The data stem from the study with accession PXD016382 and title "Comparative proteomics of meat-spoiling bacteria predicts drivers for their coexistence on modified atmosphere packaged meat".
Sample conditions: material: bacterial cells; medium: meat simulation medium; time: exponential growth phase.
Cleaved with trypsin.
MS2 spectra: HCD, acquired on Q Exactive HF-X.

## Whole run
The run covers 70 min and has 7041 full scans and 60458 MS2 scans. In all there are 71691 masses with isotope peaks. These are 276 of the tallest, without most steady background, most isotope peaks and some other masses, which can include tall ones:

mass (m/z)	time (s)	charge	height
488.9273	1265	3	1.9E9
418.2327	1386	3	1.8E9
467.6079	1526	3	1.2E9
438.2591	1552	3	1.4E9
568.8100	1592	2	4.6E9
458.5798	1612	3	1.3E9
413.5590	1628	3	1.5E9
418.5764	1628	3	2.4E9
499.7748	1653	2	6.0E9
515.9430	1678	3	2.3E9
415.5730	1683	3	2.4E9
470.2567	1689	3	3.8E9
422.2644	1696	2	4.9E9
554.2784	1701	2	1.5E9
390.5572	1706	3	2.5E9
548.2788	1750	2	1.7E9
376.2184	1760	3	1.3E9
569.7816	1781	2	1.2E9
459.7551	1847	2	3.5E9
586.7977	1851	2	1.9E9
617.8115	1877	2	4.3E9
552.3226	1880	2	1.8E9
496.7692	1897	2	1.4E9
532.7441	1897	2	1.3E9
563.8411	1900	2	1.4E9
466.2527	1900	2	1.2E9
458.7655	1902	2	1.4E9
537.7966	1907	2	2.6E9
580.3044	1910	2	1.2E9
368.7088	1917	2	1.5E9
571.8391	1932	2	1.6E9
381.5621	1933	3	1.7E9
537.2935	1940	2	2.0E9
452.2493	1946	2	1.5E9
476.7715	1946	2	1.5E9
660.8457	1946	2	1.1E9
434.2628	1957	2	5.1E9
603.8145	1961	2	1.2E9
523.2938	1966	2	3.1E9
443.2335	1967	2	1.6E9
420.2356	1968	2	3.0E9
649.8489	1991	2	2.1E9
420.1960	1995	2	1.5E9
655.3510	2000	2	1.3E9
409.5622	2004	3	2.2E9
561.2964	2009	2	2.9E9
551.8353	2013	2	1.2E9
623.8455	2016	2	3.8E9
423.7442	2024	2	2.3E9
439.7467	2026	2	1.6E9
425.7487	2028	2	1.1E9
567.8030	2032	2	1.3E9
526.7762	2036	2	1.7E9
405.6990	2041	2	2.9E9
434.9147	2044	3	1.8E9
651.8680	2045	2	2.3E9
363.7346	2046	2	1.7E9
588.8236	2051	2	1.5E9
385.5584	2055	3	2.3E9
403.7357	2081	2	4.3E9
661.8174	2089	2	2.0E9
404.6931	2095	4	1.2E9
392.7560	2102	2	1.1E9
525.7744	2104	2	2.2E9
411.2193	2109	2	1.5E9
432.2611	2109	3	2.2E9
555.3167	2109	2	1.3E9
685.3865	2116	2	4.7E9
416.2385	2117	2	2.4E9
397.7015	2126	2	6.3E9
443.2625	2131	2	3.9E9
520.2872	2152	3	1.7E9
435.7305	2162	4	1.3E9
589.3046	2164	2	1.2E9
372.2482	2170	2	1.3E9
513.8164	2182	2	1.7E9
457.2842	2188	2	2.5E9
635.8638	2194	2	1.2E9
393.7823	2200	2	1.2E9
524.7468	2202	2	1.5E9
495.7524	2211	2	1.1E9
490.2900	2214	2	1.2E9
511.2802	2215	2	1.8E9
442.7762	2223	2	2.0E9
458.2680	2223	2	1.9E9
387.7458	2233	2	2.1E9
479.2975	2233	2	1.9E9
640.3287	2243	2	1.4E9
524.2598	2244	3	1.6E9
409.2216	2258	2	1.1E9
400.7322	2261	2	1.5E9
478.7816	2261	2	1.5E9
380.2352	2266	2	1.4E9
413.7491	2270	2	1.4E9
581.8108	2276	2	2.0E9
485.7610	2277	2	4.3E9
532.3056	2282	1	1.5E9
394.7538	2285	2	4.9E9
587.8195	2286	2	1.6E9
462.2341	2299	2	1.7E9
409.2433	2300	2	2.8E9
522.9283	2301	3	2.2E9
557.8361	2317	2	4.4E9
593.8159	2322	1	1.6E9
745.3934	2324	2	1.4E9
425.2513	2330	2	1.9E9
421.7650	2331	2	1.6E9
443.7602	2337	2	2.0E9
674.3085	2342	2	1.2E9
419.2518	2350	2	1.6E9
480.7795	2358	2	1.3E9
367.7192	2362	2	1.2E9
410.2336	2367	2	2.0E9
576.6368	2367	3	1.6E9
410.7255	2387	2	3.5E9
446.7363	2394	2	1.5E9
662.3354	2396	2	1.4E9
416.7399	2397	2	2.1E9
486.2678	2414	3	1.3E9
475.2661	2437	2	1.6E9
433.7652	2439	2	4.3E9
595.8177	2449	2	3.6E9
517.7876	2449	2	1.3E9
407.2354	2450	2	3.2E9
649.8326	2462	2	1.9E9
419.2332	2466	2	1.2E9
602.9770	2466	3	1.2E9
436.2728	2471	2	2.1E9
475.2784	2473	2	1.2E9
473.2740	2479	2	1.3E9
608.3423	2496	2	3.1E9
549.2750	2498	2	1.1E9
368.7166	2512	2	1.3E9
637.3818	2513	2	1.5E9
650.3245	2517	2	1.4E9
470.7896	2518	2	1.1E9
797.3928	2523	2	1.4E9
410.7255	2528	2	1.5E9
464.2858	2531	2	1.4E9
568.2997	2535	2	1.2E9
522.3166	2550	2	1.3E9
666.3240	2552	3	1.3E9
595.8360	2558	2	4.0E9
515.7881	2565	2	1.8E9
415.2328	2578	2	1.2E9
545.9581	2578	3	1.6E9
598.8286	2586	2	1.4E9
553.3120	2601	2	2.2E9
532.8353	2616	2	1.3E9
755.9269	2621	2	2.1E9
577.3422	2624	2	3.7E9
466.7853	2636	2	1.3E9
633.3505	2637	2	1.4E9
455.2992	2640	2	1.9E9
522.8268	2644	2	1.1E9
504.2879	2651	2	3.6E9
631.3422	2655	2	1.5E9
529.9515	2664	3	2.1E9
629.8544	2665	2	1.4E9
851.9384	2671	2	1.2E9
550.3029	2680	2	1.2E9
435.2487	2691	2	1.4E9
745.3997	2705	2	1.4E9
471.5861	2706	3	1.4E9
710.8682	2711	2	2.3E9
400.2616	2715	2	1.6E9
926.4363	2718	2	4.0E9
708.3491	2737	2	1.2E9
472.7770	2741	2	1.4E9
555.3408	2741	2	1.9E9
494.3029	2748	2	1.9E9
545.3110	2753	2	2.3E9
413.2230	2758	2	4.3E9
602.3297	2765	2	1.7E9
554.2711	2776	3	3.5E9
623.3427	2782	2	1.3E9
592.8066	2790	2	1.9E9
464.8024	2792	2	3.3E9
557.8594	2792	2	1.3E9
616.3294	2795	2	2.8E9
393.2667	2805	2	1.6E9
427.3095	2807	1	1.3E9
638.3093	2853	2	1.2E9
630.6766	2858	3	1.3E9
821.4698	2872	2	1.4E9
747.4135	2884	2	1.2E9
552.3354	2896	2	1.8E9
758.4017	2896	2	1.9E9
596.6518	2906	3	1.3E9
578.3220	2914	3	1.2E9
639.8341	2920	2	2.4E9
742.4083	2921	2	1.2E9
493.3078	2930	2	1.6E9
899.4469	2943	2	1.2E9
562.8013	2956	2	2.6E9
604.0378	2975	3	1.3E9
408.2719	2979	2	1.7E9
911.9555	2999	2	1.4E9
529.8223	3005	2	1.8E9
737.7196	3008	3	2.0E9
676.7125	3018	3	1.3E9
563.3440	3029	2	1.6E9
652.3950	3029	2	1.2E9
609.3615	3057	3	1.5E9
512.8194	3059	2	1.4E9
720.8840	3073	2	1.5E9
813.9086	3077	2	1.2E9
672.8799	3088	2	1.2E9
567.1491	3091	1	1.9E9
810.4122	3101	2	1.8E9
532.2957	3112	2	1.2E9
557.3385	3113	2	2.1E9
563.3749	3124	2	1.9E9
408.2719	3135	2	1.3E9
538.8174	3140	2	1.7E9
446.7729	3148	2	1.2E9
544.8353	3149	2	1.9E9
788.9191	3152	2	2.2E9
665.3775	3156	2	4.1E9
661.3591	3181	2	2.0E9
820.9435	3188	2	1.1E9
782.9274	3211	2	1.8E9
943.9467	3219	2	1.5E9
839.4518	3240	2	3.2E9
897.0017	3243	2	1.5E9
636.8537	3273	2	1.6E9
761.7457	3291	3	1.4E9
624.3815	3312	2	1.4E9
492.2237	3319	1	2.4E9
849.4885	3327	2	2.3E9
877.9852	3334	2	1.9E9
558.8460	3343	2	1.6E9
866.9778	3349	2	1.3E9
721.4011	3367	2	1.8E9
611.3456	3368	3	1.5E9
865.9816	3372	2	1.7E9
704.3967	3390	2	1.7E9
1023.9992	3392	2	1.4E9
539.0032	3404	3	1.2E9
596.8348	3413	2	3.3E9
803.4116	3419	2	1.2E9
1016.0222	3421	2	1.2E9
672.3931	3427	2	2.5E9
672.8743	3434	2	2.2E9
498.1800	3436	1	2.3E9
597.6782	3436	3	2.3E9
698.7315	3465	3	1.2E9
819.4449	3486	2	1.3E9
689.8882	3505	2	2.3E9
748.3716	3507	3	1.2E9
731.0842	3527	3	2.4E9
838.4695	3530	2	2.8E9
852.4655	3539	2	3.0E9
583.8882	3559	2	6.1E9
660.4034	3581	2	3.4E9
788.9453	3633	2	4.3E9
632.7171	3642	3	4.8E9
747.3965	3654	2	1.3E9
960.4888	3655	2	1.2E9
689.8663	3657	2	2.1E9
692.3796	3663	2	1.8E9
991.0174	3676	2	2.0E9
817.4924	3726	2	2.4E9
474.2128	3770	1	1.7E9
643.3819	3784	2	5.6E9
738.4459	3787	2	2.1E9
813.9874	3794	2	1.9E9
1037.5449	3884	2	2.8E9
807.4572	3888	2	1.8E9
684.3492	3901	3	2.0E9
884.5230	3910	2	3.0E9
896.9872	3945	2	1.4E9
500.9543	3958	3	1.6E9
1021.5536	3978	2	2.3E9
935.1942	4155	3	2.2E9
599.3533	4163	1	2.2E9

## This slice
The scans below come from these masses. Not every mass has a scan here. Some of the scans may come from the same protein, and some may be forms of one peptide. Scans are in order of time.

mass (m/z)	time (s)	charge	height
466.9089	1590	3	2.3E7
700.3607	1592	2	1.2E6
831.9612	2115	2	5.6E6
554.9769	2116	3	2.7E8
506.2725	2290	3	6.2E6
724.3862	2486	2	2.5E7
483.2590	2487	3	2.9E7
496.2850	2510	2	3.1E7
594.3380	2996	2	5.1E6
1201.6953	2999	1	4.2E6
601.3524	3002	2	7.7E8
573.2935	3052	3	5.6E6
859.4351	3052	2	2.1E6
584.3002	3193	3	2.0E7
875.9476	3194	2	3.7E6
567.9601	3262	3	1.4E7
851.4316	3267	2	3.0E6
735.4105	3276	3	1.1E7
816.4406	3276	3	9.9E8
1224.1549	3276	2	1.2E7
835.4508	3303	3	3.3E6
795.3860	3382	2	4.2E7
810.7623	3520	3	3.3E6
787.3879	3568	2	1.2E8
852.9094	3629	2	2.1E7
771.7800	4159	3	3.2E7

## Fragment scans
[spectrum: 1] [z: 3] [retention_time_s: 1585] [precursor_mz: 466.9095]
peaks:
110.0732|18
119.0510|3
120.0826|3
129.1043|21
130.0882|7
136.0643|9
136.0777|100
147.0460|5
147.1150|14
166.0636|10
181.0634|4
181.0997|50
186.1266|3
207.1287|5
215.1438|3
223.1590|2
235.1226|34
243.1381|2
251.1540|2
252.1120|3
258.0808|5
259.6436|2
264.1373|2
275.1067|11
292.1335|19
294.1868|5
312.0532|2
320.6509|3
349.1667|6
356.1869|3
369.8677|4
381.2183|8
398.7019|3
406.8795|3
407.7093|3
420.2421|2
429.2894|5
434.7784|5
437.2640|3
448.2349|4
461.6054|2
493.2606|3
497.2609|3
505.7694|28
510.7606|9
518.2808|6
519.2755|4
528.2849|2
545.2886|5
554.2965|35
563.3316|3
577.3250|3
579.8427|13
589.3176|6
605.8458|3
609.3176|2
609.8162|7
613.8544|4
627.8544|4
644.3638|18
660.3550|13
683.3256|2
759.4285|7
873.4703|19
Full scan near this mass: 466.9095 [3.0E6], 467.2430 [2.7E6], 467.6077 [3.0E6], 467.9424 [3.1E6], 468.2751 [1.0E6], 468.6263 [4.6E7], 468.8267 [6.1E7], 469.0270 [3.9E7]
Proposed sequence: YQPHNVAAHSFK
Certainty: high
From: Hydrolase (CNY62_07145, A0A1D2LG34)
Peak identities:
* 147.1150 = y(1)
* 294.1868 = y(2)
* 381.2183 = y(3)
* 518.2808 = y(4)
* 259.6436 = y(4)²⁺
* 589.3176 = y(5)
* 660.3550 = y(6)
* 759.4285 = y(7)
* 873.4703 = y(8)
* 505.7694 = y(9)²⁺
* 554.2965 = y(10)²⁺
* 369.8677 = y(10)³⁺
* 292.1335 = b(2)
* 320.6509 = b(5)²⁺
* 129.1043 = y(1)-H2O
* 130.0882 = y(1)-NH3
* 497.2609 = y(9)-NH3²⁺
* 545.2886 = y(10)-H2O²⁺
* 609.3176 = y(11)-H2O²⁺
* 609.8162 = y(11)-NH3²⁺
* 275.1067 = b(2)-NH3
* 264.1373 = a(2)
* 207.1287 = int. PH-CO
* 235.1226 = int. PH
* 252.1120 = int. HN
* 349.1667 = int. PHN
* 448.2349 = int. PHNV
* 519.2755 = int. PHNVA
* 110.0732 = immonium H
* 120.0826 = immonium F
* 136.0777 = immonium Y

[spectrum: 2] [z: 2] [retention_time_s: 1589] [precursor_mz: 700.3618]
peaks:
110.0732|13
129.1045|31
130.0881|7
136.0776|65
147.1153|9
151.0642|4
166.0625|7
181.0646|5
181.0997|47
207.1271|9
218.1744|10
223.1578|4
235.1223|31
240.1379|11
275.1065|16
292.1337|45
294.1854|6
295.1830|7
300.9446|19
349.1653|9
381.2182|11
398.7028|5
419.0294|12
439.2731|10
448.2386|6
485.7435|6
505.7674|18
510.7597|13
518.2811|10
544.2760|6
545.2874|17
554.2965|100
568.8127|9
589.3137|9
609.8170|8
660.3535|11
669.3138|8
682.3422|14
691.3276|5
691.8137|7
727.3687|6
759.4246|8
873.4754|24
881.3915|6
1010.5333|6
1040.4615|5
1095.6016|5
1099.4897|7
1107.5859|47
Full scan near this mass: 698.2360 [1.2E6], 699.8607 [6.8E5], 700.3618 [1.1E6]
Proposed sequence: YQPHNVAAHSFK with an M+1 precursor
Certainty: high
From: Hydrolase (CNY62_07145, A0A1D2LG34)
Peak identities:
* 147.1153 = y(1)
* 294.1854 = y(2)
* 381.2182 = y(3)
* 518.2811 = y(4)
* 589.3137 = y(5)
* 660.3535 = y(6)
* 759.4246 = y(7)
* 873.4754 = y(8)
* 1010.5333 = y(9)
* 505.7674 = y(9)²⁺
* 1107.5859 = y(10)
* 554.2965 = y(10)²⁺
* 292.1337 = b(2)
* 129.1045 = y(1)-H2O
* 130.0881 = y(1)-NH3
* 545.2874 = y(10)-H2O²⁺
* 609.8170 = y(11)-NH3²⁺
* 275.1065 = b(2)-NH3
* 207.1271 = int. PH-CO
* 235.1223 = int. PH
* 349.1653 = int. PHN
* 448.2386 = int. PHNV
* 110.0732 = immonium H
* 136.0776 = immonium Y

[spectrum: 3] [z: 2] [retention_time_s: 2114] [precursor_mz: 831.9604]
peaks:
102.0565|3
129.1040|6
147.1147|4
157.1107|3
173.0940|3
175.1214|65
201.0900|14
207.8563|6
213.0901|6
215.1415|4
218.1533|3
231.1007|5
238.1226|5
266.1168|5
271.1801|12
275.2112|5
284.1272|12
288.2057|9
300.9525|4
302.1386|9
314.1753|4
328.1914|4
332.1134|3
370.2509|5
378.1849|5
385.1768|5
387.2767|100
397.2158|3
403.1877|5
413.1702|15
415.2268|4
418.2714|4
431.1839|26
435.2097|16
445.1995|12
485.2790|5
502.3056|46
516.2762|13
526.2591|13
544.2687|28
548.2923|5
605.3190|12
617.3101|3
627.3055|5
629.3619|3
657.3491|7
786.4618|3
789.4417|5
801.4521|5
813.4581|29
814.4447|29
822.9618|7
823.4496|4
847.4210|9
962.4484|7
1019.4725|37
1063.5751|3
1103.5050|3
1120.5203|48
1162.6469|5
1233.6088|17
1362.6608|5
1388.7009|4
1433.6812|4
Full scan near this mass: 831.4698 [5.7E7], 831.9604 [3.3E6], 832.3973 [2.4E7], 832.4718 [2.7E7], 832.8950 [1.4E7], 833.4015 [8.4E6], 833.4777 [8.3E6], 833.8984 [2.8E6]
Proposed sequence: KGDTVVATVSSVEDKK
Certainty: fairly high
From: 30S ribosomal protein S1 (rpfA, A0A1D2LUN4)
Peak identities:
* 147.1147 = y(1)
* 275.2112 = y(2)
* 1063.5751 = y(10)
* 1162.6469 = y(11)
* 1388.7009 = b(14)
* 129.1040 = y(1)-H2O
* 284.1272 = b(3)-NH3
* 385.1768 = b(4)-NH3
* 822.9618 = parent-H2O²⁺
* 823.4496 = parent-NH3²⁺
* 102.0565 = immonium E

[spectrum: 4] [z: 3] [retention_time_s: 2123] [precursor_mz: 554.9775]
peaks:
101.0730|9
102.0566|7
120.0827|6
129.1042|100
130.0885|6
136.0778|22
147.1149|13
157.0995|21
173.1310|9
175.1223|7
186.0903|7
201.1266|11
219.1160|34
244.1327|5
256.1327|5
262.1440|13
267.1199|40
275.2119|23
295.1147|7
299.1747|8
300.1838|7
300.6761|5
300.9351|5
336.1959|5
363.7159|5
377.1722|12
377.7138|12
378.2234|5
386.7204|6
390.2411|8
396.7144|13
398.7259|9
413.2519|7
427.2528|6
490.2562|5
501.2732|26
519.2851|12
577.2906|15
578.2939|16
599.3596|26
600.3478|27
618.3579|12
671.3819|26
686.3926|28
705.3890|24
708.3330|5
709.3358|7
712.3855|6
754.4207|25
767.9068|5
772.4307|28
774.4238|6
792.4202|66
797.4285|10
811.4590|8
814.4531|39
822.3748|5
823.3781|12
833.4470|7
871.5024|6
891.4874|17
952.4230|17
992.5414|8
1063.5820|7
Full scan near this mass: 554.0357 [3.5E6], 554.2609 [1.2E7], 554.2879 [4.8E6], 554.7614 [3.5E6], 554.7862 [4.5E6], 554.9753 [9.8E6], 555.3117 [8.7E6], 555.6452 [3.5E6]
Same neutral mass as scan 3, at another charge and at about the same time. The peaks in common include that scan's y(1), y(2) and y(10).
Proposed sequence: KGDTVVATVSSVEDKK
Certainty: high
From: 30S ribosomal protein S1 (rpfA, A0A1D2LUN4)
Peak identities:
* 147.1149 = y(1)
* 275.2119 = y(2)
* 390.2411 = y(3)
* 519.2851 = y(4)
* 618.3579 = y(5)
* 705.3890 = y(6)
* 792.4202 = y(7)
* 396.7144 = y(7)²⁺
* 891.4874 = y(8)
* 992.5414 = y(9)
* 1063.5820 = y(10)
* 767.9068 = y(15)²⁺
* 501.2732 = b(5)
* 600.3478 = b(6)
* 300.6761 = b(6)²⁺
* 671.3819 = b(7)
* 336.1959 = b(7)²⁺
* 772.4307 = b(8)
* 386.7204 = b(8)²⁺
* 871.5024 = b(9)
* 129.1042 = y(1)-H2O
* 130.0885 = y(1)-NH3
* 754.4207 = b(8)-H2O
* 377.7138 = b(8)-H2O²⁺
* 427.2528 = b(9)-H2O²⁺
* 102.0566 = immonium E
Likely co-fragmented peptide: GVENMSIDDK [z=2] - b(2) 157.0995, y(2) 262.1440, y(3) 377.1722, y(4) 490.2562, y(5) 577.2906, y(6) 708.3330, y(7) 822.3748

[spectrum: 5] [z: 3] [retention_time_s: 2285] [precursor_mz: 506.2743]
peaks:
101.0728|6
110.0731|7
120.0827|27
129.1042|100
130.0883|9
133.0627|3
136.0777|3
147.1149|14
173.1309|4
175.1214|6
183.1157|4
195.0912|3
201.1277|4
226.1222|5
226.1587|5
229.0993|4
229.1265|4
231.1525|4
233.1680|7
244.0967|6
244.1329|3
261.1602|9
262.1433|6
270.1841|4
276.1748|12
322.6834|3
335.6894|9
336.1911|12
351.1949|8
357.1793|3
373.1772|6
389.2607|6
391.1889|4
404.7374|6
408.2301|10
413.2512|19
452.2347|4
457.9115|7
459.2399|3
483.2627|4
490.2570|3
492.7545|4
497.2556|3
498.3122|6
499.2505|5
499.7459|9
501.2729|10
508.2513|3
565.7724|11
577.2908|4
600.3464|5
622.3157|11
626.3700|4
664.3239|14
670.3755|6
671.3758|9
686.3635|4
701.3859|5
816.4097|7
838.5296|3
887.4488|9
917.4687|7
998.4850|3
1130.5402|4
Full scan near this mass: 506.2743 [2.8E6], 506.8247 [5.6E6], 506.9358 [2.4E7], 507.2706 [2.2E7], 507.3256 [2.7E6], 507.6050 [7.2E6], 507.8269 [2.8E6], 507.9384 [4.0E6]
Against scan 4, the neutral mass is about 146.11 Da lighter. Shared peaks include that scan's b(5), b(6), b(7), b(7)²⁺ and y(1). Shifted by that mass: scan 4's y(10) to 917.4687 (y(9) here).
Proposed sequence: KGDTVVAT[Dehydrated]VSSVEDK
Certainty: fairly high
From: 30S ribosomal protein S1 (rpfA, A0A1D2LUN4)
Peak identities:
* 147.1149 = y(1)
* 262.1433 = y(2)
* 391.1889 = y(3)
* 490.2570 = y(4)
* 577.2908 = y(5)
* 664.3239 = y(6)
* 917.4687 = y(9)
* 459.2399 = y(9)²⁺
* 501.2729 = b(5)
* 600.3464 = b(6)
* 671.3758 = b(7)
* 336.1911 = b(7)²⁺
* 129.1042 = y(1)-H2O
* 130.0883 = y(1)-NH3
* 244.1329 = y(2)-H2O
* 373.1772 = y(3)-H2O
* 483.2627 = b(5)-H2O
* 270.1841 = int. VVA
* 357.1793 = int. T[Dehydrated]VSS

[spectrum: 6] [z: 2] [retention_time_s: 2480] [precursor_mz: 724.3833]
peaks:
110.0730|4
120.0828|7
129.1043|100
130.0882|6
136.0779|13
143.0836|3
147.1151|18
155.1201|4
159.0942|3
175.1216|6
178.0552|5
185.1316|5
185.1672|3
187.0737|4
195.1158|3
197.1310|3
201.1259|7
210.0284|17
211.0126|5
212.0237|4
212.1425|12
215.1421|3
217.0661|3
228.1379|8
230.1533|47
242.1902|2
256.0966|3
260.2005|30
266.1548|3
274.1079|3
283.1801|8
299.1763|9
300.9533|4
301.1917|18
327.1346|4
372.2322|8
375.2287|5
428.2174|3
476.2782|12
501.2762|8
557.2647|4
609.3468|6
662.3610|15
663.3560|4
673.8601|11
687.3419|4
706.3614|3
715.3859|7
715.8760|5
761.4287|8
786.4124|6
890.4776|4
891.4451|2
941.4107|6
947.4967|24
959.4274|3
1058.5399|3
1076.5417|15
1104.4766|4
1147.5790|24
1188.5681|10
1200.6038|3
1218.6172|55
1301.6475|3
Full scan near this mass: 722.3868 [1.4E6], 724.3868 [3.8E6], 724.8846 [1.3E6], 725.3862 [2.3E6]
Proposed sequence: TKAAEGEVWTDLK
Certainty: high
From: 30S ribosomal protein S1 (rpfA, A0A1D2LUN4)
Peak identities:
* 147.1151 = y(1)
* 260.2005 = y(2)
* 375.2287 = y(3)
* 476.2782 = y(4)
* 662.3610 = y(5)
* 761.4287 = y(6)
* 890.4776 = y(7)
* 947.4967 = y(8)
* 1076.5417 = y(9)
* 1147.5790 = y(10)
* 1218.6172 = y(11)
* 673.8601 = y(12)²⁺
* 230.1533 = b(2)
* 301.1917 = b(3)
* 372.2322 = b(4)
* 501.2762 = b(5)
* 687.3419 = b(7)
* 786.4124 = b(8)
* 1188.5681 = b(11)
* 1301.6475 = b(12)
* 129.1043 = y(1)-H2O
* 130.0882 = y(1)-NH3
* 242.1902 = y(2)-H2O
* 1058.5399 = y(9)-H2O
* 1200.6038 = y(11)-H2O
* 212.1425 = b(2)-H2O
* 283.1801 = b(3)-H2O
* 715.3859 = parent-H2O²⁺
* 715.8760 = parent-NH3²⁺
* 143.0836 = int. AA
* 187.0737 = int. EG
* 159.0942 = immonium W

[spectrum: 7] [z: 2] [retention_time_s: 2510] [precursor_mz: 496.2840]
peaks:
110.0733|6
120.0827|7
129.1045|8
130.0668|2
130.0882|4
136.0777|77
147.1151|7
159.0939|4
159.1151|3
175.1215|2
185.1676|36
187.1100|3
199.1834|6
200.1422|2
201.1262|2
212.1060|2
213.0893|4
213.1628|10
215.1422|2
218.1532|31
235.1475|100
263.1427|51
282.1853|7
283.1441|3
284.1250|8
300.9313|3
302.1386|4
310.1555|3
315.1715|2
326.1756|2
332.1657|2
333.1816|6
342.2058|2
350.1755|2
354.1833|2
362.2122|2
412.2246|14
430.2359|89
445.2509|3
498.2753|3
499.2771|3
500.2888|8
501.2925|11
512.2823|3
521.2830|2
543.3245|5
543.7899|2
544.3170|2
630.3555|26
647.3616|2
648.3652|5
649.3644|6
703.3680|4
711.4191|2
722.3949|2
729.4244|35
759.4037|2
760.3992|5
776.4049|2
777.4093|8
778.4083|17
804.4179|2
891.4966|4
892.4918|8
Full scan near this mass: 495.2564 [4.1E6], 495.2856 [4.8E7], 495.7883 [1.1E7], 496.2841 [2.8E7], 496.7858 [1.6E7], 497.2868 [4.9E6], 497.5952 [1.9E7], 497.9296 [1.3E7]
Proposed sequence: VYVSIPN[Deamidated]AK
Certainty: high
From: 30S ribosomal protein S1 (rpfA, A0A1D2LUN4)
Peak identities:
* 147.1151 = y(1)
* 218.1532 = y(2)
* 333.1816 = y(3)
* 430.2359 = y(4)
* 543.3245 = y(5)
* 630.3555 = y(6)
* 729.4244 = y(7)
* 892.4918 = y(8)
* 263.1427 = b(2)
* 362.2122 = b(3)
* 129.1045 = y(1)-H2O
* 130.0882 = y(1)-NH3
* 200.1422 = y(2)-H2O
* 201.1262 = y(2)-NH3
* 315.1715 = y(3)-H2O
* 412.2246 = y(4)-H2O
* 711.4191 = y(7)-H2O
* 544.3170 = b(5)-H2O
* 235.1475 = a(2)
* 159.1151 = int. VS-CO
* 187.1100 = int. VS
* 213.0893 = int. PN[Deamidated]
* 326.1756 = int. IPN[Deamidated]
* 332.1657 = int. YVS-H2O
* 350.1755 = int. YVS
* 136.0777 = immonium Y

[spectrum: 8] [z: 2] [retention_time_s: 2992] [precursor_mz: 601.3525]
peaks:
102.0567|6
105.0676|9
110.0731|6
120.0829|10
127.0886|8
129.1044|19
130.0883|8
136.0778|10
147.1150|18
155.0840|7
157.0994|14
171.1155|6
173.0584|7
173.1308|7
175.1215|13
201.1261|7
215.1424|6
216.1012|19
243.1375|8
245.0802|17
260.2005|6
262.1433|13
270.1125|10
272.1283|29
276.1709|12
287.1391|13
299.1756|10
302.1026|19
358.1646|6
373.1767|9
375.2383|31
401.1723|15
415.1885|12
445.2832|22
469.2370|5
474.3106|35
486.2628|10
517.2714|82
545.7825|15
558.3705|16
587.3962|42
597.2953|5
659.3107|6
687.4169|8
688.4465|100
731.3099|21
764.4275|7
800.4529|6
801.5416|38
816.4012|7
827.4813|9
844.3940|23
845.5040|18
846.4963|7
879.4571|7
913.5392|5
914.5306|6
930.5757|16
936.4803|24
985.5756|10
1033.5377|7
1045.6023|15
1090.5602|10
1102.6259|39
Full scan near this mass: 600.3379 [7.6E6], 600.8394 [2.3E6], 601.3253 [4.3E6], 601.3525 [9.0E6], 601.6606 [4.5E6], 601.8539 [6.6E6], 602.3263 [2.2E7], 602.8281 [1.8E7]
Proposed sequence: VGDELTLVVTR
Certainty: high
From: 30S ribosomal protein S1 (rpfA, A0A1D2LUN4)
Peak identities:
* 175.1215 = y(1)
* 276.1709 = y(2)
* 375.2383 = y(3)
* 474.3106 = y(4)
* 587.3962 = y(5)
* 688.4465 = y(6)
* 930.5757 = y(8)
* 1045.6023 = y(9)
* 1102.6259 = y(10)
* 157.0994 = b(2)
* 272.1283 = b(3)
* 401.1723 = b(4)
* 597.2953 = b(6)-H2O
* 129.1044 = a(2)
* 373.1767 = a(4)
* 302.1026 = int. GDE
* 358.1646 = int. DEL
* 415.1885 = int. GDEL
* 102.0567 = immonium E
Likely co-fragmented peptide: VYTHDDIIGTEIGGALK [z=3] - y(1) 147.1150, y(2) 260.2005, y(5) 445.2832, y(6) 558.3705, y(7) 687.4169, b(6) 731.3099, b(7) 844.3940

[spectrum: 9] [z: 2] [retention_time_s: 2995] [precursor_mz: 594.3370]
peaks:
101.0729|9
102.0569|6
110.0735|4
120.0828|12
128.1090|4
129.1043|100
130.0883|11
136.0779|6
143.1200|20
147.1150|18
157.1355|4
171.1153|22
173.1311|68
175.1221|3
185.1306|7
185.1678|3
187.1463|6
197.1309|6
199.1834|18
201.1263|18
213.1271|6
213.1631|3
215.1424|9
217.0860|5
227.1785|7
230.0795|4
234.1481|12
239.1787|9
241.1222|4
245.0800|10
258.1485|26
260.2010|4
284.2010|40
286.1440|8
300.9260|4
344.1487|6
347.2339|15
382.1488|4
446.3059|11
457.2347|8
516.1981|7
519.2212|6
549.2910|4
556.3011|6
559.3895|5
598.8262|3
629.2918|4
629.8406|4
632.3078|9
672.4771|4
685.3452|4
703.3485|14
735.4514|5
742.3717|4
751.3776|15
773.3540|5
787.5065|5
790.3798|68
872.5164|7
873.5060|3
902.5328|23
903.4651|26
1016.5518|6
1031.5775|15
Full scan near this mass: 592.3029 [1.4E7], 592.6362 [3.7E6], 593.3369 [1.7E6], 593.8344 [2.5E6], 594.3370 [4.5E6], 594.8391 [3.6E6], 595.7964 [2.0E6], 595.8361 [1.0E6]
Proposed sequence: [Carbamidomethyl]-VEDDLIVLSK
Certainty: fairly high
From: 30S ribosomal protein S1 (rpfA, A0A1D2LUN4)
Peak identities:
* 147.1150 = y(1)
* 234.1481 = y(2)
* 347.2339 = y(3)
* 446.3059 = y(4)
* 559.3895 = y(5)
* 672.4771 = y(6)
* 787.5065 = y(7)
* 902.5328 = y(8)
* 1031.5775 = y(9)
* 286.1440 = b(2)
* 516.1981 = b(4)
* 629.2918 = b(5)
* 742.3717 = b(6)
* 130.0883 = y(1)-NH3
* 129.1043 = a(1)
* 258.1485 = a(2)
* 344.1487 = int. DDL
* 457.2347 = int. DDLI
* 102.0569 = immonium E

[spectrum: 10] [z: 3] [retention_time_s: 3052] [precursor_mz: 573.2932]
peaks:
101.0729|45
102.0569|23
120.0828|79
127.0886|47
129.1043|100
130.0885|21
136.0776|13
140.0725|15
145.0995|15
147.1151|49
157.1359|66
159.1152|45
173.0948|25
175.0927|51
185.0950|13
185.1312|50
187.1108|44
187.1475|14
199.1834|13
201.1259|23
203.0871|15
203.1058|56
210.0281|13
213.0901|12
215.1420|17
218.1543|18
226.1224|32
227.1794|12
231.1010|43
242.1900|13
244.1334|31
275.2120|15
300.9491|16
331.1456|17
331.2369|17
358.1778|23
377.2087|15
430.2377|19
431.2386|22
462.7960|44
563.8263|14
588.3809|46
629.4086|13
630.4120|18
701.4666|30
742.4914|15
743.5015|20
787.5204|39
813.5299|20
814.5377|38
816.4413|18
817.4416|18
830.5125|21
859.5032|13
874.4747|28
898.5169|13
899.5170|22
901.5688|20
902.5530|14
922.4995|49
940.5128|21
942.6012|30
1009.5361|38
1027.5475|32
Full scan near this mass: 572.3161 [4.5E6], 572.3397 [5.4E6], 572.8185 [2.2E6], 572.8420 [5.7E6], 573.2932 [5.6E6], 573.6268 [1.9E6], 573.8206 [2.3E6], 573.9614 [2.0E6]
Proposed sequence: TEEM[Oxidation]FSFEIAELKK
Certainty: fairly high
From: 30S ribosomal protein S1 (rpfA, A0A1D2LUN4)
Peak identities:
* 147.1151 = y(1)
* 275.2120 = y(2)
* 588.3809 = y(5)
* 701.4666 = y(6)
* 830.5125 = y(7)
* 231.1010 = b(2)
* 129.1043 = y(1)-H2O
* 130.0885 = y(1)-NH3
* 213.0901 = b(2)-H2O
* 203.1058 = a(2)
* 102.0569 = immonium E
* 120.0828 = immonium F
Likely co-fragmented peptide: AMQAINAILAK [z=2] - b(2) 203.0871, y(2) 218.1543, y(3) 331.2369, y(6) 629.4086, y(7) 742.4914, y(8) 813.5299

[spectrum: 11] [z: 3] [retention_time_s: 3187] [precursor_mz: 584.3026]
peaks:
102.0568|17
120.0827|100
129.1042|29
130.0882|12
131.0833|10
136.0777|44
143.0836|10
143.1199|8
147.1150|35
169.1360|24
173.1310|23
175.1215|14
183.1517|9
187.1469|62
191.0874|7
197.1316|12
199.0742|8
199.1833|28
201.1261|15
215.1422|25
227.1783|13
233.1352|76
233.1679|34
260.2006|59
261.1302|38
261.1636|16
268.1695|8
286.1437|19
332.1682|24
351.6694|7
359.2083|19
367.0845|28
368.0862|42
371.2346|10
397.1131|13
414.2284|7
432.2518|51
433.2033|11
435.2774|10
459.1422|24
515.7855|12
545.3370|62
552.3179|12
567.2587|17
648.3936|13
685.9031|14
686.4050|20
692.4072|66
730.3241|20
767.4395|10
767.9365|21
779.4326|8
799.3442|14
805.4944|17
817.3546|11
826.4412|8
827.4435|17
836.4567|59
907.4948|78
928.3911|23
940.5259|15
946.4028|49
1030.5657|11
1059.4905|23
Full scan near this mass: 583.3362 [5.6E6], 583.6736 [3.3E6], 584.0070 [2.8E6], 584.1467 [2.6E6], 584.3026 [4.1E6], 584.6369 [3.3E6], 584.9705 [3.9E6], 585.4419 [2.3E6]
Proposed sequence: SLNHDYSELFIGDIK
Certainty: high
From: Hydrolase (CNY62_07145, A0A1D2LG34)
Peak identities:
* 147.1150 = y(1)
* 260.2006 = y(2)
* 432.2518 = y(4)
* 545.3370 = y(5)
* 692.4072 = y(6)
* 805.4944 = y(7)
* 201.1261 = b(2)
* 567.2587 = b(5)
* 730.3241 = b(6)
* 817.3546 = b(7)
* 946.4028 = b(8)
* 1059.4905 = b(9)
* 129.1042 = y(1)-H2O
* 130.0882 = y(1)-NH3
* 799.3442 = b(7)-H2O
* 928.3911 = b(8)-H2O
* 173.1310 = a(2)
* 233.1679 = int. LF-CO
* 261.1636 = int. LF
* 286.1437 = int. IGD
* 102.0568 = immonium E
* 120.0827 = immonium F
* 136.0777 = immonium Y

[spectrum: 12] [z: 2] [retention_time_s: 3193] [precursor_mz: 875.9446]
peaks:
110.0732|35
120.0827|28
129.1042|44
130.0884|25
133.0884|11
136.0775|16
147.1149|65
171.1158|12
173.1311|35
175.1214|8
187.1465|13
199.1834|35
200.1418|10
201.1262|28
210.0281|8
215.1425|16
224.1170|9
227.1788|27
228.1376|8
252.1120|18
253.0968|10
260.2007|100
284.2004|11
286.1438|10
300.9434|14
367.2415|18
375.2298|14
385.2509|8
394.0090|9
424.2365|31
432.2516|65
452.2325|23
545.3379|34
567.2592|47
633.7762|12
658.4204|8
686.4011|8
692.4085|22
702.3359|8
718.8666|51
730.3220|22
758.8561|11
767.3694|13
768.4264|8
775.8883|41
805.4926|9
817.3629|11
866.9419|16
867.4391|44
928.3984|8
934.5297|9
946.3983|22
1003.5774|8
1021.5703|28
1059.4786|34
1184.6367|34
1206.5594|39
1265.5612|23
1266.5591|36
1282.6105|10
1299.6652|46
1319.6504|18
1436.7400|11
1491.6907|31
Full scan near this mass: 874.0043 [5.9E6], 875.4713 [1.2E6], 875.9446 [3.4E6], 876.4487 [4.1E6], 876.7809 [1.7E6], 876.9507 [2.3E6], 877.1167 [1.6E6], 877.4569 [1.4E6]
Same neutral mass as scan 11, at another charge and at about the same time. Shared peaks include that scan's b(7), b(8), y(1), y(2), y(4), y(5), y(6) and y(7).
Proposed sequence: SLNHDYSELFIGDIK
Certainty: fairly high
From: Hydrolase (CNY62_07145, A0A1D2LG34)
Peak identities:
* 147.1149 = y(1)
* 260.2007 = y(2)
* 375.2298 = y(3)
* 432.2516 = y(4)
* 545.3379 = y(5)
* 692.4085 = y(6)
* 805.4926 = y(7)
* 934.5297 = y(8)
* 1021.5703 = y(9)
* 1184.6367 = y(10)
* 1299.6652 = y(11)
* 718.8666 = y(12)²⁺
* 775.8883 = y(13)²⁺
* 201.1262 = b(2)
* 452.2325 = b(4)
* 567.2592 = b(5)
* 730.3220 = b(6)
* 817.3629 = b(7)
* 946.3983 = b(8)
* 1206.5594 = b(10)
* 1319.6504 = b(11)
* 1491.6907 = b(13)
* 129.1042 = y(1)-H2O
* 130.0884 = y(1)-NH3
* 767.3694 = y(13)-NH3²⁺
* 928.3984 = b(8)-H2O
* 173.1311 = a(2)
* 424.2365 = a(4)
* 866.9419 = parent-H2O²⁺
* 867.4391 = parent-NH3²⁺
* 171.1158 = int. IG
* 200.1418 = int. LN-CO
* 224.1170 = int. NH-CO
* 228.1376 = int. LN
* 252.1120 = int. NH
* 253.0968 = int. HD
* 286.1438 = int. IGD
* 110.0732 = immonium H
* 120.0827 = immonium F
* 136.0775 = immonium Y

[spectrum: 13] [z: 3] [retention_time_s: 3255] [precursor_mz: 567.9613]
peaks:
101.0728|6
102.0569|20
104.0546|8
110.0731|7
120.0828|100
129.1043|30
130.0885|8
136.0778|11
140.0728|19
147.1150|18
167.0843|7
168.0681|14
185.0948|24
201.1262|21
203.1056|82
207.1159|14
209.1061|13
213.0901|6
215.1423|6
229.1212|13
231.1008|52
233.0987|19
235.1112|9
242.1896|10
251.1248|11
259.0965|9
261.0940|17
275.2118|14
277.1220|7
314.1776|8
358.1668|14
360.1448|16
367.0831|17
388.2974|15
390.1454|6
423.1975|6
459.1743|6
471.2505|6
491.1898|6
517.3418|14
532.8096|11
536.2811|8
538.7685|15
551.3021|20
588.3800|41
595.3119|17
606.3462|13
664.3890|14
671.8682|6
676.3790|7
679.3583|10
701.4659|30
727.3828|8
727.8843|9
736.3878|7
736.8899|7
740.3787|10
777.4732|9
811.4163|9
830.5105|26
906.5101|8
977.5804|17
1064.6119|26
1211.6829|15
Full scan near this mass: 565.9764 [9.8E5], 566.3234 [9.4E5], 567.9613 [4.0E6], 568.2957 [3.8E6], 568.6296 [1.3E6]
Against scan 10, this peptide measures about 16.00 Da lighter. Recurring here: that scan's b(2), y(1), y(2), y(5), y(6) and y(7).
Proposed sequence: TEEMFSFEIAELKK
Certainty: high
From: 30S ribosomal protein S1 (rpfA, A0A1D2LUN4)
Peak identities:
* 147.1150 = y(1)
* 275.2118 = y(2)
* 388.2974 = y(3)
* 517.3418 = y(4)
* 588.3800 = y(5)
* 701.4659 = y(6)
* 830.5105 = y(7)
* 977.5804 = y(8)
* 1064.6119 = y(9)
* 532.8096 = y(9)²⁺
* 1211.6829 = y(10)
* 606.3462 = y(10)²⁺
* 671.8682 = y(11)²⁺
* 736.3878 = y(12)²⁺
* 231.1008 = b(2)
* 360.1448 = b(3)
* 491.1898 = b(4)
* 129.1043 = y(1)-H2O
* 130.0885 = y(1)-NH3
* 727.3828 = y(12)-H2O²⁺
* 213.0901 = b(2)-H2O
* 203.1056 = a(2)
* 207.1159 = int. FS-CO
* 233.0987 = int. EM-CO
* 235.1112 = int. FS
* 242.1896 = int. LK
* 259.0965 = int. EE
* 261.0940 = int. EM
* 277.1220 = int. FE
* 314.1776 = int. EIA
* 102.0569 = immonium E
* 104.0546 = immonium M
* 120.0828 = immonium F
* 727.8843 = y(12)-H2O²⁺+i
* 736.8899 = y(12)²⁺+i

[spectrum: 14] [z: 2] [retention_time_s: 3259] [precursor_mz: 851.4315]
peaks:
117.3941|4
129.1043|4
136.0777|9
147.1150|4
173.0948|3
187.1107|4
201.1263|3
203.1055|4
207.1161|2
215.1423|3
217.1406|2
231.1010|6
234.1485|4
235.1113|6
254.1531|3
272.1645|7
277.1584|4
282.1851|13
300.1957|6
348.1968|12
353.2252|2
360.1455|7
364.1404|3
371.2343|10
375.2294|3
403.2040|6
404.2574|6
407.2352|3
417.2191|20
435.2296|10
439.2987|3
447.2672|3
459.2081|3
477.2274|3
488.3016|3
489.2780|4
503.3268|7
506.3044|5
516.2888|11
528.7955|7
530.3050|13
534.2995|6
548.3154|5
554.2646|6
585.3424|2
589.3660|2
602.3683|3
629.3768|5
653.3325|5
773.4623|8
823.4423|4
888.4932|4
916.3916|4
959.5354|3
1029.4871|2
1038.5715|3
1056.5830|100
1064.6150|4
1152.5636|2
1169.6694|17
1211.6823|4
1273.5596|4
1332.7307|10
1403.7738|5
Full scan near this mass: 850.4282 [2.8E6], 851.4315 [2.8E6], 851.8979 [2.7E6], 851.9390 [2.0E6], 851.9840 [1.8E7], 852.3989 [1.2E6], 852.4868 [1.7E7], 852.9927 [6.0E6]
The same neutral mass as scan 13, in a different charge state and at about the same time. The peaks in common include that scan's b(2), b(3), y(1), y(9) and y(10).
Proposed sequence: TEEMFSFEIAELKK
Certainty: fairly high
From: 30S ribosomal protein S1 (rpfA, A0A1D2LUN4)
Peak identities:
* 147.1150 = y(1)
* 1064.6150 = y(9)
* 1211.6823 = y(10)
* 231.1010 = b(2)
* 360.1455 = b(3)
* 129.1043 = y(1)-H2O
* 203.1055 = a(2)
Likely co-fragmented peptide: VSIAYLPADGNVVGLSK [z=2] - b(2) 187.1107, y(2) 234.1485, b(3) 300.1957, b(4) 371.2343, y(4) 404.2574, y(5) 503.3268, b(5) 534.2995, y(8) 773.4623, y(9) 888.4932, y(10) 959.5354, y(11) 1056.5830, y(12) 1169.6694, y(13) 1332.7307, y(14) 1403.7738

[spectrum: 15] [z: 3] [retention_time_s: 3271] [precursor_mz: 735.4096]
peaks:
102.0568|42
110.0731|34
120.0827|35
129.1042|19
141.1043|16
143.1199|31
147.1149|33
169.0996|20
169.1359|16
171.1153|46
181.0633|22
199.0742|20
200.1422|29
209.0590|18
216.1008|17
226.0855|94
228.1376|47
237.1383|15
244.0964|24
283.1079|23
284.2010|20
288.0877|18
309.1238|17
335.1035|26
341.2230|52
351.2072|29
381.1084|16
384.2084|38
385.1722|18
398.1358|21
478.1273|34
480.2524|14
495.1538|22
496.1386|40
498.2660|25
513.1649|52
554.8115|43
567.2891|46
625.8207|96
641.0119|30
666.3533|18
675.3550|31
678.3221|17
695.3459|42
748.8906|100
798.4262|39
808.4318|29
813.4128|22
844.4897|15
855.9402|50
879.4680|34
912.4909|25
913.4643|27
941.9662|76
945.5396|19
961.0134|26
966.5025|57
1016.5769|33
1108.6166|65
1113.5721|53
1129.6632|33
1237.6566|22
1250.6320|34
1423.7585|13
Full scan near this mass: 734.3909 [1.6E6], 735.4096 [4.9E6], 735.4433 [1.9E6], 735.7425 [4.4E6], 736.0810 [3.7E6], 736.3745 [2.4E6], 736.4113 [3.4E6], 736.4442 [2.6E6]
Proposed sequence: GLLPASELSVEPVEDAHTLVK
Certainty: fairly high
From: 30S ribosomal protein S1 (rpfA, A0A1D2LUN4)
Peak identities:
* 147.1149 = y(1)
* 912.4909 = y(8)
* 1108.6166 = y(10)
* 554.8115 = y(10)²⁺
* 1237.6566 = y(11)
* 1423.7585 = y(13)
* 961.0134 = y(18)²⁺
* 641.0119 = y(18)³⁺
* 171.1153 = b(2)
* 284.2010 = b(3)
* 129.1042 = y(1)-H2O
* 143.1199 = a(2)
* 102.0568 = immonium E
* 110.0731 = immonium H

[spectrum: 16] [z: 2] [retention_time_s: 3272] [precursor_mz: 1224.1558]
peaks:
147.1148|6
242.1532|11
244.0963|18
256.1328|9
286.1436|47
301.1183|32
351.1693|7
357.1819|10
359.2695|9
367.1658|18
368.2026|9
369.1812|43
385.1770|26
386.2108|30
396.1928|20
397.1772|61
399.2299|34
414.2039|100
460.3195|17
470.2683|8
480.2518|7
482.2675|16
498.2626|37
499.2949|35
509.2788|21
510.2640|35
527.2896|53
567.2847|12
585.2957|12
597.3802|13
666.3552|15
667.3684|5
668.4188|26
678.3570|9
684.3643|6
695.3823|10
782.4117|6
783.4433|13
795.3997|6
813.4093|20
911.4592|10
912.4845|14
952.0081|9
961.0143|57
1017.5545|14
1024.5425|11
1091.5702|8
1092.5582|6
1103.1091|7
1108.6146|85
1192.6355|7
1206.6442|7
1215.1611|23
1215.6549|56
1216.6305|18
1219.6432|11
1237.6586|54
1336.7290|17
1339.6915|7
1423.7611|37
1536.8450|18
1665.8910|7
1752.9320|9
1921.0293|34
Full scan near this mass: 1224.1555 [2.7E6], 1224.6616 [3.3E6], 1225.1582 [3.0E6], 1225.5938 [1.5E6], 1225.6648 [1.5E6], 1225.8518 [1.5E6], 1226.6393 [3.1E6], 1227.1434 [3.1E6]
Against scan 15, this peptide measures about 243.09 Da heavier. The two peak together, so the shorter may have broken off the longer in the ion source. Shared peaks include that scan's y(1), y(8), y(10), y(11), y(13) and y(18)²⁺. Moved by the same mass: scan 15's b(2) to 414.2039 (b(4) here), b(3) to 527.2896 (b(5) here).
Proposed sequence: QDGLLPASELSVEPVEDAHTLVK
Certainty: high
From: 30S ribosomal protein S1 (rpfA, A0A1D2LUN4)
Peak identities:
* 147.1148 = y(1)
* 359.2695 = y(3)
* 460.3195 = y(4)
* 597.3802 = y(5)
* 668.4188 = y(6)
* 783.4433 = y(7)
* 912.4845 = y(8)
* 1108.6146 = y(10)
* 1237.6586 = y(11)
* 1336.7290 = y(12)
* 1423.7611 = y(13)
* 1536.8450 = y(14)
* 1665.8910 = y(15)
* 1752.9320 = y(16)
* 1921.0293 = y(18)
* 961.0143 = y(18)²⁺
* 1017.5545 = y(19)²⁺
* 244.0963 = b(2)
* 301.1183 = b(3)
* 414.2039 = b(4)
* 527.2896 = b(5)
* 695.3823 = b(7)
* 782.4117 = b(8)
* 911.4592 = b(9)
* 1024.5425 = b(10)
* 1339.6915 = b(13)
* 1219.6432 = y(11)-H2O
* 952.0081 = y(18)-H2O²⁺
* 396.1928 = b(4)-H2O
* 397.1772 = b(4)-NH3
* 509.2788 = b(5)-H2O
* 510.2640 = b(5)-NH3
* 678.3570 = b(7)-NH3
* 1192.6355 = b(12)-H2O
* 1092.5582 = b(21)-H2O²⁺
* 386.2108 = a(4)
* 499.2949 = a(5)
* 256.1328 = int. PAS
* 286.1436 = int. DGL
* 385.1770 = int. PASE
* 399.2299 = int. DGLL
* 498.2626 = int. PASEL
* 585.2957 = int. PASELS

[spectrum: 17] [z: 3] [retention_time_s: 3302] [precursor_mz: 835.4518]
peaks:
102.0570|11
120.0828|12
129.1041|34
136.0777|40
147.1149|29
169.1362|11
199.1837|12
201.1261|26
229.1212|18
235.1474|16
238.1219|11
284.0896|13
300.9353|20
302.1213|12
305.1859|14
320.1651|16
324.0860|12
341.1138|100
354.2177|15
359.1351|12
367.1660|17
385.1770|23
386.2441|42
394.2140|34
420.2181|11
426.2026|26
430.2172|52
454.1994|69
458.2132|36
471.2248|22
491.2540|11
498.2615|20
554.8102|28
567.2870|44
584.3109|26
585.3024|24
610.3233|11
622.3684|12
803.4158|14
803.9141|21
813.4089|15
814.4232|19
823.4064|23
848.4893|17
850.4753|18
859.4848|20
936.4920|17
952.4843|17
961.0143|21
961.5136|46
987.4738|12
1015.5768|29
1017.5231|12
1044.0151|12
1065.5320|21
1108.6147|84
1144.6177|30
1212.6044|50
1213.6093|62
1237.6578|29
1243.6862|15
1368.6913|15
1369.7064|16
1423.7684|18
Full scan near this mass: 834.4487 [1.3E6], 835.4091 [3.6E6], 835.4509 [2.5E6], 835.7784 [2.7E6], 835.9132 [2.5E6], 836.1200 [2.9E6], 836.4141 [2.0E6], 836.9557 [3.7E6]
Proposed sequence: no confident match

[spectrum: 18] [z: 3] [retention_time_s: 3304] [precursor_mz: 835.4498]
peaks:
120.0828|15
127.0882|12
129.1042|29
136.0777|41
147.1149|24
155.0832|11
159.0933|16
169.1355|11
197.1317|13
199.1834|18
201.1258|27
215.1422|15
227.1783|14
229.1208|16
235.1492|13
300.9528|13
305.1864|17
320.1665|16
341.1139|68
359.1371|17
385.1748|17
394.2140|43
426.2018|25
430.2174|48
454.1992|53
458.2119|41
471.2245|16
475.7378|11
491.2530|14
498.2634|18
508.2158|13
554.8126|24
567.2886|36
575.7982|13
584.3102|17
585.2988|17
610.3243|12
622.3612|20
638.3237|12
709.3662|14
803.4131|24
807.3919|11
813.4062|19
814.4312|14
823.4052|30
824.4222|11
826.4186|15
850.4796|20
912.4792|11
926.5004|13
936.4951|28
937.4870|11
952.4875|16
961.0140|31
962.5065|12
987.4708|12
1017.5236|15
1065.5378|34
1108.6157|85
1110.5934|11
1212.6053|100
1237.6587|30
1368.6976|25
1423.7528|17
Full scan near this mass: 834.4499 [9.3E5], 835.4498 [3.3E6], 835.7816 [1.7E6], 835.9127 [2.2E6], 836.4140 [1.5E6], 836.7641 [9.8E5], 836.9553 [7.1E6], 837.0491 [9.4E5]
Proposed sequence: no reliable match

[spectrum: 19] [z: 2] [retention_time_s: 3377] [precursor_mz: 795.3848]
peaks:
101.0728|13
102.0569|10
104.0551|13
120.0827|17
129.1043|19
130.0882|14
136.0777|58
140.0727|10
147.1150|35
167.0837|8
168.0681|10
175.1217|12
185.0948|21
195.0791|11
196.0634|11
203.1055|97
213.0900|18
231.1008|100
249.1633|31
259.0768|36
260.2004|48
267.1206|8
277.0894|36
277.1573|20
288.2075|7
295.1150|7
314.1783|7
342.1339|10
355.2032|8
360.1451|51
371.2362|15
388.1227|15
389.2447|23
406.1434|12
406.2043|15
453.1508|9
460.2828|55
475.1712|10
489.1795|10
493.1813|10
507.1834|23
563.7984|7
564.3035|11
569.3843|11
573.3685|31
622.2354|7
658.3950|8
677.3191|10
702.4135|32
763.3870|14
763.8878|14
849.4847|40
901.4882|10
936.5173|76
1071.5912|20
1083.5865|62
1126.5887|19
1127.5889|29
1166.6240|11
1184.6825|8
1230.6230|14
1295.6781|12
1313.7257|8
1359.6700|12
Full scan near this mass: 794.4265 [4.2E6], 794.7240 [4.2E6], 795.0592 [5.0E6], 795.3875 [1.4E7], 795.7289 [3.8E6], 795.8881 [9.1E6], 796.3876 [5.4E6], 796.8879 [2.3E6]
Relative to scan 10, the neutral mass is about 128.10 Da lighter. Shared peaks include that scan's b(2) and y(1). Moved by the same mass: that scan's y(5) to 460.2828 (y(4) here), y(6) to 573.3685 (y(5) here), y(7) to 702.4135 (y(6) here).
Proposed sequence: TEEM[Oxidation]FSFEIAELK
Certainty: high
From: 30S ribosomal protein S1 (rpfA, A0A1D2LUN4)
Peak identities:
* 147.1150 = y(1)
* 260.2004 = y(2)
* 389.2447 = y(3)
* 460.2828 = y(4)
* 573.3685 = y(5)
* 702.4135 = y(6)
* 849.4847 = y(7)
* 936.5173 = y(8)
* 1083.5865 = y(9)
* 1230.6230 = y(10)
* 1359.6700 = y(11)
* 231.1008 = b(2)
* 360.1451 = b(3)
* 507.1834 = b(4)
* 129.1043 = y(1)-H2O
* 130.0882 = y(1)-NH3
* 371.2362 = y(3)-H2O
* 1166.6240 = y(10)-CH4SO
* 1295.6781 = y(11)-CH4SO
* 213.0900 = b(2)-H2O
* 342.1339 = b(3)-H2O
* 203.1055 = a(2)
* 763.3870 = parent-CH4SO²⁺
* 259.0768 = int. EM[Oxidation]-H2O
* 267.1206 = int. M[Oxidation]F-CO
* 277.0894 = int. EM[Oxidation]
* 295.1150 = int. M[Oxidation]F
* 102.0569 = immonium E
* 104.0551 = immonium M
* 120.0827 = immonium F
* 763.8878 = parent-CH4SO²⁺+i

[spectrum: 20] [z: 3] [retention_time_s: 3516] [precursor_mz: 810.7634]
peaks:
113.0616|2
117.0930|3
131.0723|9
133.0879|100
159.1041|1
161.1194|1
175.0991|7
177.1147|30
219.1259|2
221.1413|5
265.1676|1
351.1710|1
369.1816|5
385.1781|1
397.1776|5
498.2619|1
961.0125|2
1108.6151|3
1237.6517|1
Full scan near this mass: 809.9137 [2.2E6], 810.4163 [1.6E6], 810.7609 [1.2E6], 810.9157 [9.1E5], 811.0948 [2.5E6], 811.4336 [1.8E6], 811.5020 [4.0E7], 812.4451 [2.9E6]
Compared with scan 16, this peptide measures about 17.03 Da lighter. The peaks in common include that scan's y(10), y(11) and y(18)²⁺. Moved by the same mass: that scan's b(4) to 397.1776.
Proposed sequence: [Gln->pyro-Glu]-QDGLLPASELSVEPVEDAHTLVK
Certainty: low
From: 30S ribosomal protein S1 (rpfA, A0A1D2LUN4), if the peptide is right
Peak identities:
* 1108.6151 = y(10)
* 1237.6517 = y(11)
* 961.0125 = y(18)²⁺
* 397.1776 = b(4)

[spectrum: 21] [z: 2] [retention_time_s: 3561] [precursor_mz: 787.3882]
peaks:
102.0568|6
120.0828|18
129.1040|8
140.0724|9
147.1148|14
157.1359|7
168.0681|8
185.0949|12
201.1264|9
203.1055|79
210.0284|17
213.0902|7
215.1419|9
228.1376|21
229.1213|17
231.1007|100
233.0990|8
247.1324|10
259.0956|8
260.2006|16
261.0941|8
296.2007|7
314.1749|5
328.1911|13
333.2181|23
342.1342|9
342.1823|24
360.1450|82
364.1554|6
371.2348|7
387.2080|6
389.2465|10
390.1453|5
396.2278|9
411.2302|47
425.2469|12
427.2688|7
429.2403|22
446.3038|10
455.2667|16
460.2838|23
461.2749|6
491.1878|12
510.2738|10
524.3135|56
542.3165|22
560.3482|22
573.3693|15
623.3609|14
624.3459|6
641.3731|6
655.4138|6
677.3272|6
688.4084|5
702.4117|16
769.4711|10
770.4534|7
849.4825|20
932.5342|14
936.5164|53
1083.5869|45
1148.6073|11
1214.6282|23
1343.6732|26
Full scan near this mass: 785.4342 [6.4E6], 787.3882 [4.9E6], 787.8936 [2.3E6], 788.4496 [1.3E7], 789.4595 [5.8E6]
Compared with scan 19, the neutral mass is about 15.99 Da lighter. The peaks in common include scan 19's y(2), y(3), y(4), y(5), y(6), y(7), y(8) and y(9). Shifted by that mass: scan 19's b(4) to 491.1878, y(10) to 1214.6282, y(11) to 1343.6732.
Proposed sequence: TEEMFSFEIAELK
Certainty: high
From: 30S ribosomal protein S1 (rpfA, A0A1D2LUN4)
Peak identities:
* 147.1148 = y(1)
* 260.2006 = y(2)
* 389.2465 = y(3)
* 460.2838 = y(4)
* 573.3693 = y(5)
* 702.4117 = y(6)
* 849.4825 = y(7)
* 425.2469 = y(7)²⁺
* 936.5164 = y(8)
* 1083.5869 = y(9)
* 1214.6282 = y(10)
* 1343.6732 = y(11)
* 231.1007 = b(2)
* 360.1450 = b(3)
* 491.1878 = b(4)
* 129.1040 = y(1)-H2O
* 371.2348 = y(3)-H2O
* 213.0902 = b(2)-H2O
* 342.1342 = b(3)-H2O
* 203.1055 = a(2)
* 233.0990 = int. EM-CO
* 259.0956 = int. EE
* 261.0941 = int. EM
* 314.1749 = int. EIA
* 364.1554 = int. SFE
* 102.0568 = immonium E
* 120.0828 = immonium F

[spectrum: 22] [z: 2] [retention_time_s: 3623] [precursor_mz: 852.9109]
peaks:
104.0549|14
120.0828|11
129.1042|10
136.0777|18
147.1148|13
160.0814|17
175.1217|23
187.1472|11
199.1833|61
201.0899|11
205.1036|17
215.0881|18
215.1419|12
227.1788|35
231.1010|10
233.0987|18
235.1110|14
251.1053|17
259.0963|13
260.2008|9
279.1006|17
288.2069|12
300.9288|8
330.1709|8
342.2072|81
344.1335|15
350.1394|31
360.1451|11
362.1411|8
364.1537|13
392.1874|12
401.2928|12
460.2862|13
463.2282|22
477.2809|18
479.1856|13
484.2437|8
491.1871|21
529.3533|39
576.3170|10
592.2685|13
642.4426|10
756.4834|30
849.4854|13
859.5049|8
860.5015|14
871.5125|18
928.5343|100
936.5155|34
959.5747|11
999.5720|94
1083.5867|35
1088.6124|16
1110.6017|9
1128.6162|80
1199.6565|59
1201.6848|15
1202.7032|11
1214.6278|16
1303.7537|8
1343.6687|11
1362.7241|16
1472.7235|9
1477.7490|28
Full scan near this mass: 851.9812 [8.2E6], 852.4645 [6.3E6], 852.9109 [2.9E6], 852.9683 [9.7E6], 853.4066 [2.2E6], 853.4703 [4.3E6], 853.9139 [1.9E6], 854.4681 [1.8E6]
Against scan 21, the neutral mass is about 131.05 Da heavier. Shared peaks include that scan's y(1), y(2), y(4), y(7), y(8), y(9), y(10) and y(11). Shifted by that mass: that scan's b(2) to 362.1411 (b(3) here), b(3) to 491.1871 (b(4) here).
Proposed sequence: MTEEMFSFEIAELK
Certainty: high
From: 30S ribosomal protein S1 (rpfA, A0A1D2LUN4)
Peak identities:
* 147.1148 = y(1)
* 260.2008 = y(2)
* 460.2862 = y(4)
* 849.4854 = y(7)
* 936.5155 = y(8)
* 1083.5867 = y(9)
* 1214.6278 = y(10)
* 1343.6687 = y(11)
* 1472.7235 = y(12)
* 233.0987 = b(2)
* 362.1411 = b(3)
* 491.1871 = b(4)
* 129.1042 = y(1)-H2O
* 215.0881 = b(2)-H2O
* 344.1335 = b(3)-H2O
* 205.1036 = a(2)
* 104.0549 = immonium M
* 120.0828 = immonium F

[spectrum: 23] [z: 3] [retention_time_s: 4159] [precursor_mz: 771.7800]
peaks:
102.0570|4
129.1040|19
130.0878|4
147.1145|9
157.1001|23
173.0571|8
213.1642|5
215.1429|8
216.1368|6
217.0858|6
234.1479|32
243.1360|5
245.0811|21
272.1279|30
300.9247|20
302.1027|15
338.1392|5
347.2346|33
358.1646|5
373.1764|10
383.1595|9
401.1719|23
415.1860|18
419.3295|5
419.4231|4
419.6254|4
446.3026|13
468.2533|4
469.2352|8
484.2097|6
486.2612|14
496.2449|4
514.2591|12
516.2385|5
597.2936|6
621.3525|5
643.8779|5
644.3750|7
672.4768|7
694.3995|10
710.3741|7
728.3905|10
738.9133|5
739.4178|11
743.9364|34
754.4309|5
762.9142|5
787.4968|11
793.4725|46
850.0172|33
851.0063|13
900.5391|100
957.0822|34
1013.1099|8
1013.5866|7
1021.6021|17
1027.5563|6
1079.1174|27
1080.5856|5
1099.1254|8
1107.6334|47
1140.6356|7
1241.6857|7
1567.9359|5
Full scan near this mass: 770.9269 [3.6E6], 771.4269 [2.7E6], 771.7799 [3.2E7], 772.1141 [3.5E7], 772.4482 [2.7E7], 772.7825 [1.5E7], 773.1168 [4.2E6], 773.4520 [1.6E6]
Against scan 8, this peptide measures about 1111.63 Da heavier. Recurring here: scan 8's b(2), b(3) and b(4).
Proposed sequence: VGDELTLVVTRVEDDLIVLSK
Certainty: high
From: 30S ribosomal protein S1 (rpfA, A0A1D2LUN4)
Peak identities:
* 147.1145 = y(1)
* 234.1479 = y(2)
* 347.2346 = y(3)
* 446.3026 = y(4)
* 672.4768 = y(6)
* 787.4968 = y(7)
* 643.8779 = y(11)²⁺
* 694.3995 = y(12)²⁺
* 743.9364 = y(13)²⁺
* 793.4725 = y(14)²⁺
* 850.0172 = y(15)²⁺
* 900.5391 = y(16)²⁺
* 957.0822 = y(17)²⁺
* 1021.6021 = y(18)²⁺
* 1079.1174 = y(19)²⁺
* 1107.6334 = y(20)²⁺
* 157.1001 = b(2)
* 272.1279 = b(3)
* 401.1719 = b(4)
* 514.2591 = b(5)
* 728.3905 = b(7)
* 130.0878 = y(1)-NH3
* 216.1368 = y(2)-H2O
* 215.1429 = y(4)-NH3²⁺
* 1567.9359 = y(14)-H2O
* 1099.1254 = y(20)-NH3²⁺
* 383.1595 = b(4)-H2O
* 496.2449 = b(5)-H2O
* 597.2936 = b(6)-H2O
* 710.3741 = b(7)-H2O
* 129.1040 = a(2)
* 373.1764 = a(4)
* 486.2612 = a(5)
* 173.0571 = int. GD
* 213.1642 = int. LV
* 217.0858 = int. DE-CO
* 243.1360 = int. EL
* 245.0811 = int. DE
* 302.1027 = int. GDE
* 358.1646 = int. DEL
* 415.1860 = int. GDEL
* 102.0570 = immonium E
* 644.3750 = y(11)²⁺+i

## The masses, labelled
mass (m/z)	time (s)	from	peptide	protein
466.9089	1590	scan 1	YQPHNVAAHSFK	Hydrolase (A0A1D2LG34)
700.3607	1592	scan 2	YQPHNVAAHSFK with an M+1 precursor	Hydrolase (A0A1D2LG34)
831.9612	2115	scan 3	KGDTVVATVSSVEDKK	rpfA
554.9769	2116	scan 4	KGDTVVATVSSVEDKK	rpfA
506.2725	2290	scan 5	KGDTVVAT[Dehydrated]VSSVEDK	rpfA
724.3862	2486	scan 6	TKAAEGEVWTDLK	rpfA
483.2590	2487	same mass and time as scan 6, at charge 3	TKAAEGEVWTDLK	rpfA
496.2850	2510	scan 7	VYVSIPN[Deamidated]AK	rpfA
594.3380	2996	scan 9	[Carbamidomethyl]-VEDDLIVLSK	rpfA
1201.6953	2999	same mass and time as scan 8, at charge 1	VGDELTLVVTR	rpfA
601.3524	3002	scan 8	VGDELTLVVTR	rpfA
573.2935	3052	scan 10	TEEM[Oxidation]FSFEIAELKK	rpfA
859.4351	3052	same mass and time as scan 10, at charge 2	TEEM[Oxidation]FSFEIAELKK	rpfA
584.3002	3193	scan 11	SLNHDYSELFIGDIK	Hydrolase (A0A1D2LG34)
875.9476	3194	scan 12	SLNHDYSELFIGDIK	Hydrolase (A0A1D2LG34)
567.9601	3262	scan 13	TEEMFSFEIAELKK	rpfA
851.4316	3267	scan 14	TEEMFSFEIAELKK	rpfA
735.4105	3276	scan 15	GLLPASELSVEPVEDAHTLVK	rpfA
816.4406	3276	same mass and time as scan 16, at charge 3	QDGLLPASELSVEPVEDAHTLVK	rpfA
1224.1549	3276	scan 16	QDGLLPASELSVEPVEDAHTLVK	rpfA
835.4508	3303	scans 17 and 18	unassigned	-
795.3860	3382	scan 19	TEEM[Oxidation]FSFEIAELK	rpfA
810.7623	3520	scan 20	[Gln->pyro-Glu]-QDGLLPASELSVEPVEDAHTLVK (uncertain)	rpfA, if the peptide is right
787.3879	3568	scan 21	TEEMFSFEIAELK	rpfA
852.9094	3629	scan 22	MTEEMFSFEIAELK	rpfA
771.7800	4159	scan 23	VGDELTLVVTRVEDDLIVLSK	rpfA

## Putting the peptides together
- Scans 1, 2, 11 and 12: 2 peptides of Hydrolase (CNY62_07145, A0A1D2LG34). These scans cover residues 25-36 and 64-78 of its 214 residues.
- Scans 3, 4, 5, 6, 7, 8, 9, 10, 13, 14, 15, 16, 19, 21, 22 and 23: 12 peptides of 30S ribosomal protein S1 (rpfA, A0A1D2LUN4). These scans cover residues 1-96 of its 393 residues. Scan 20 may belong here too.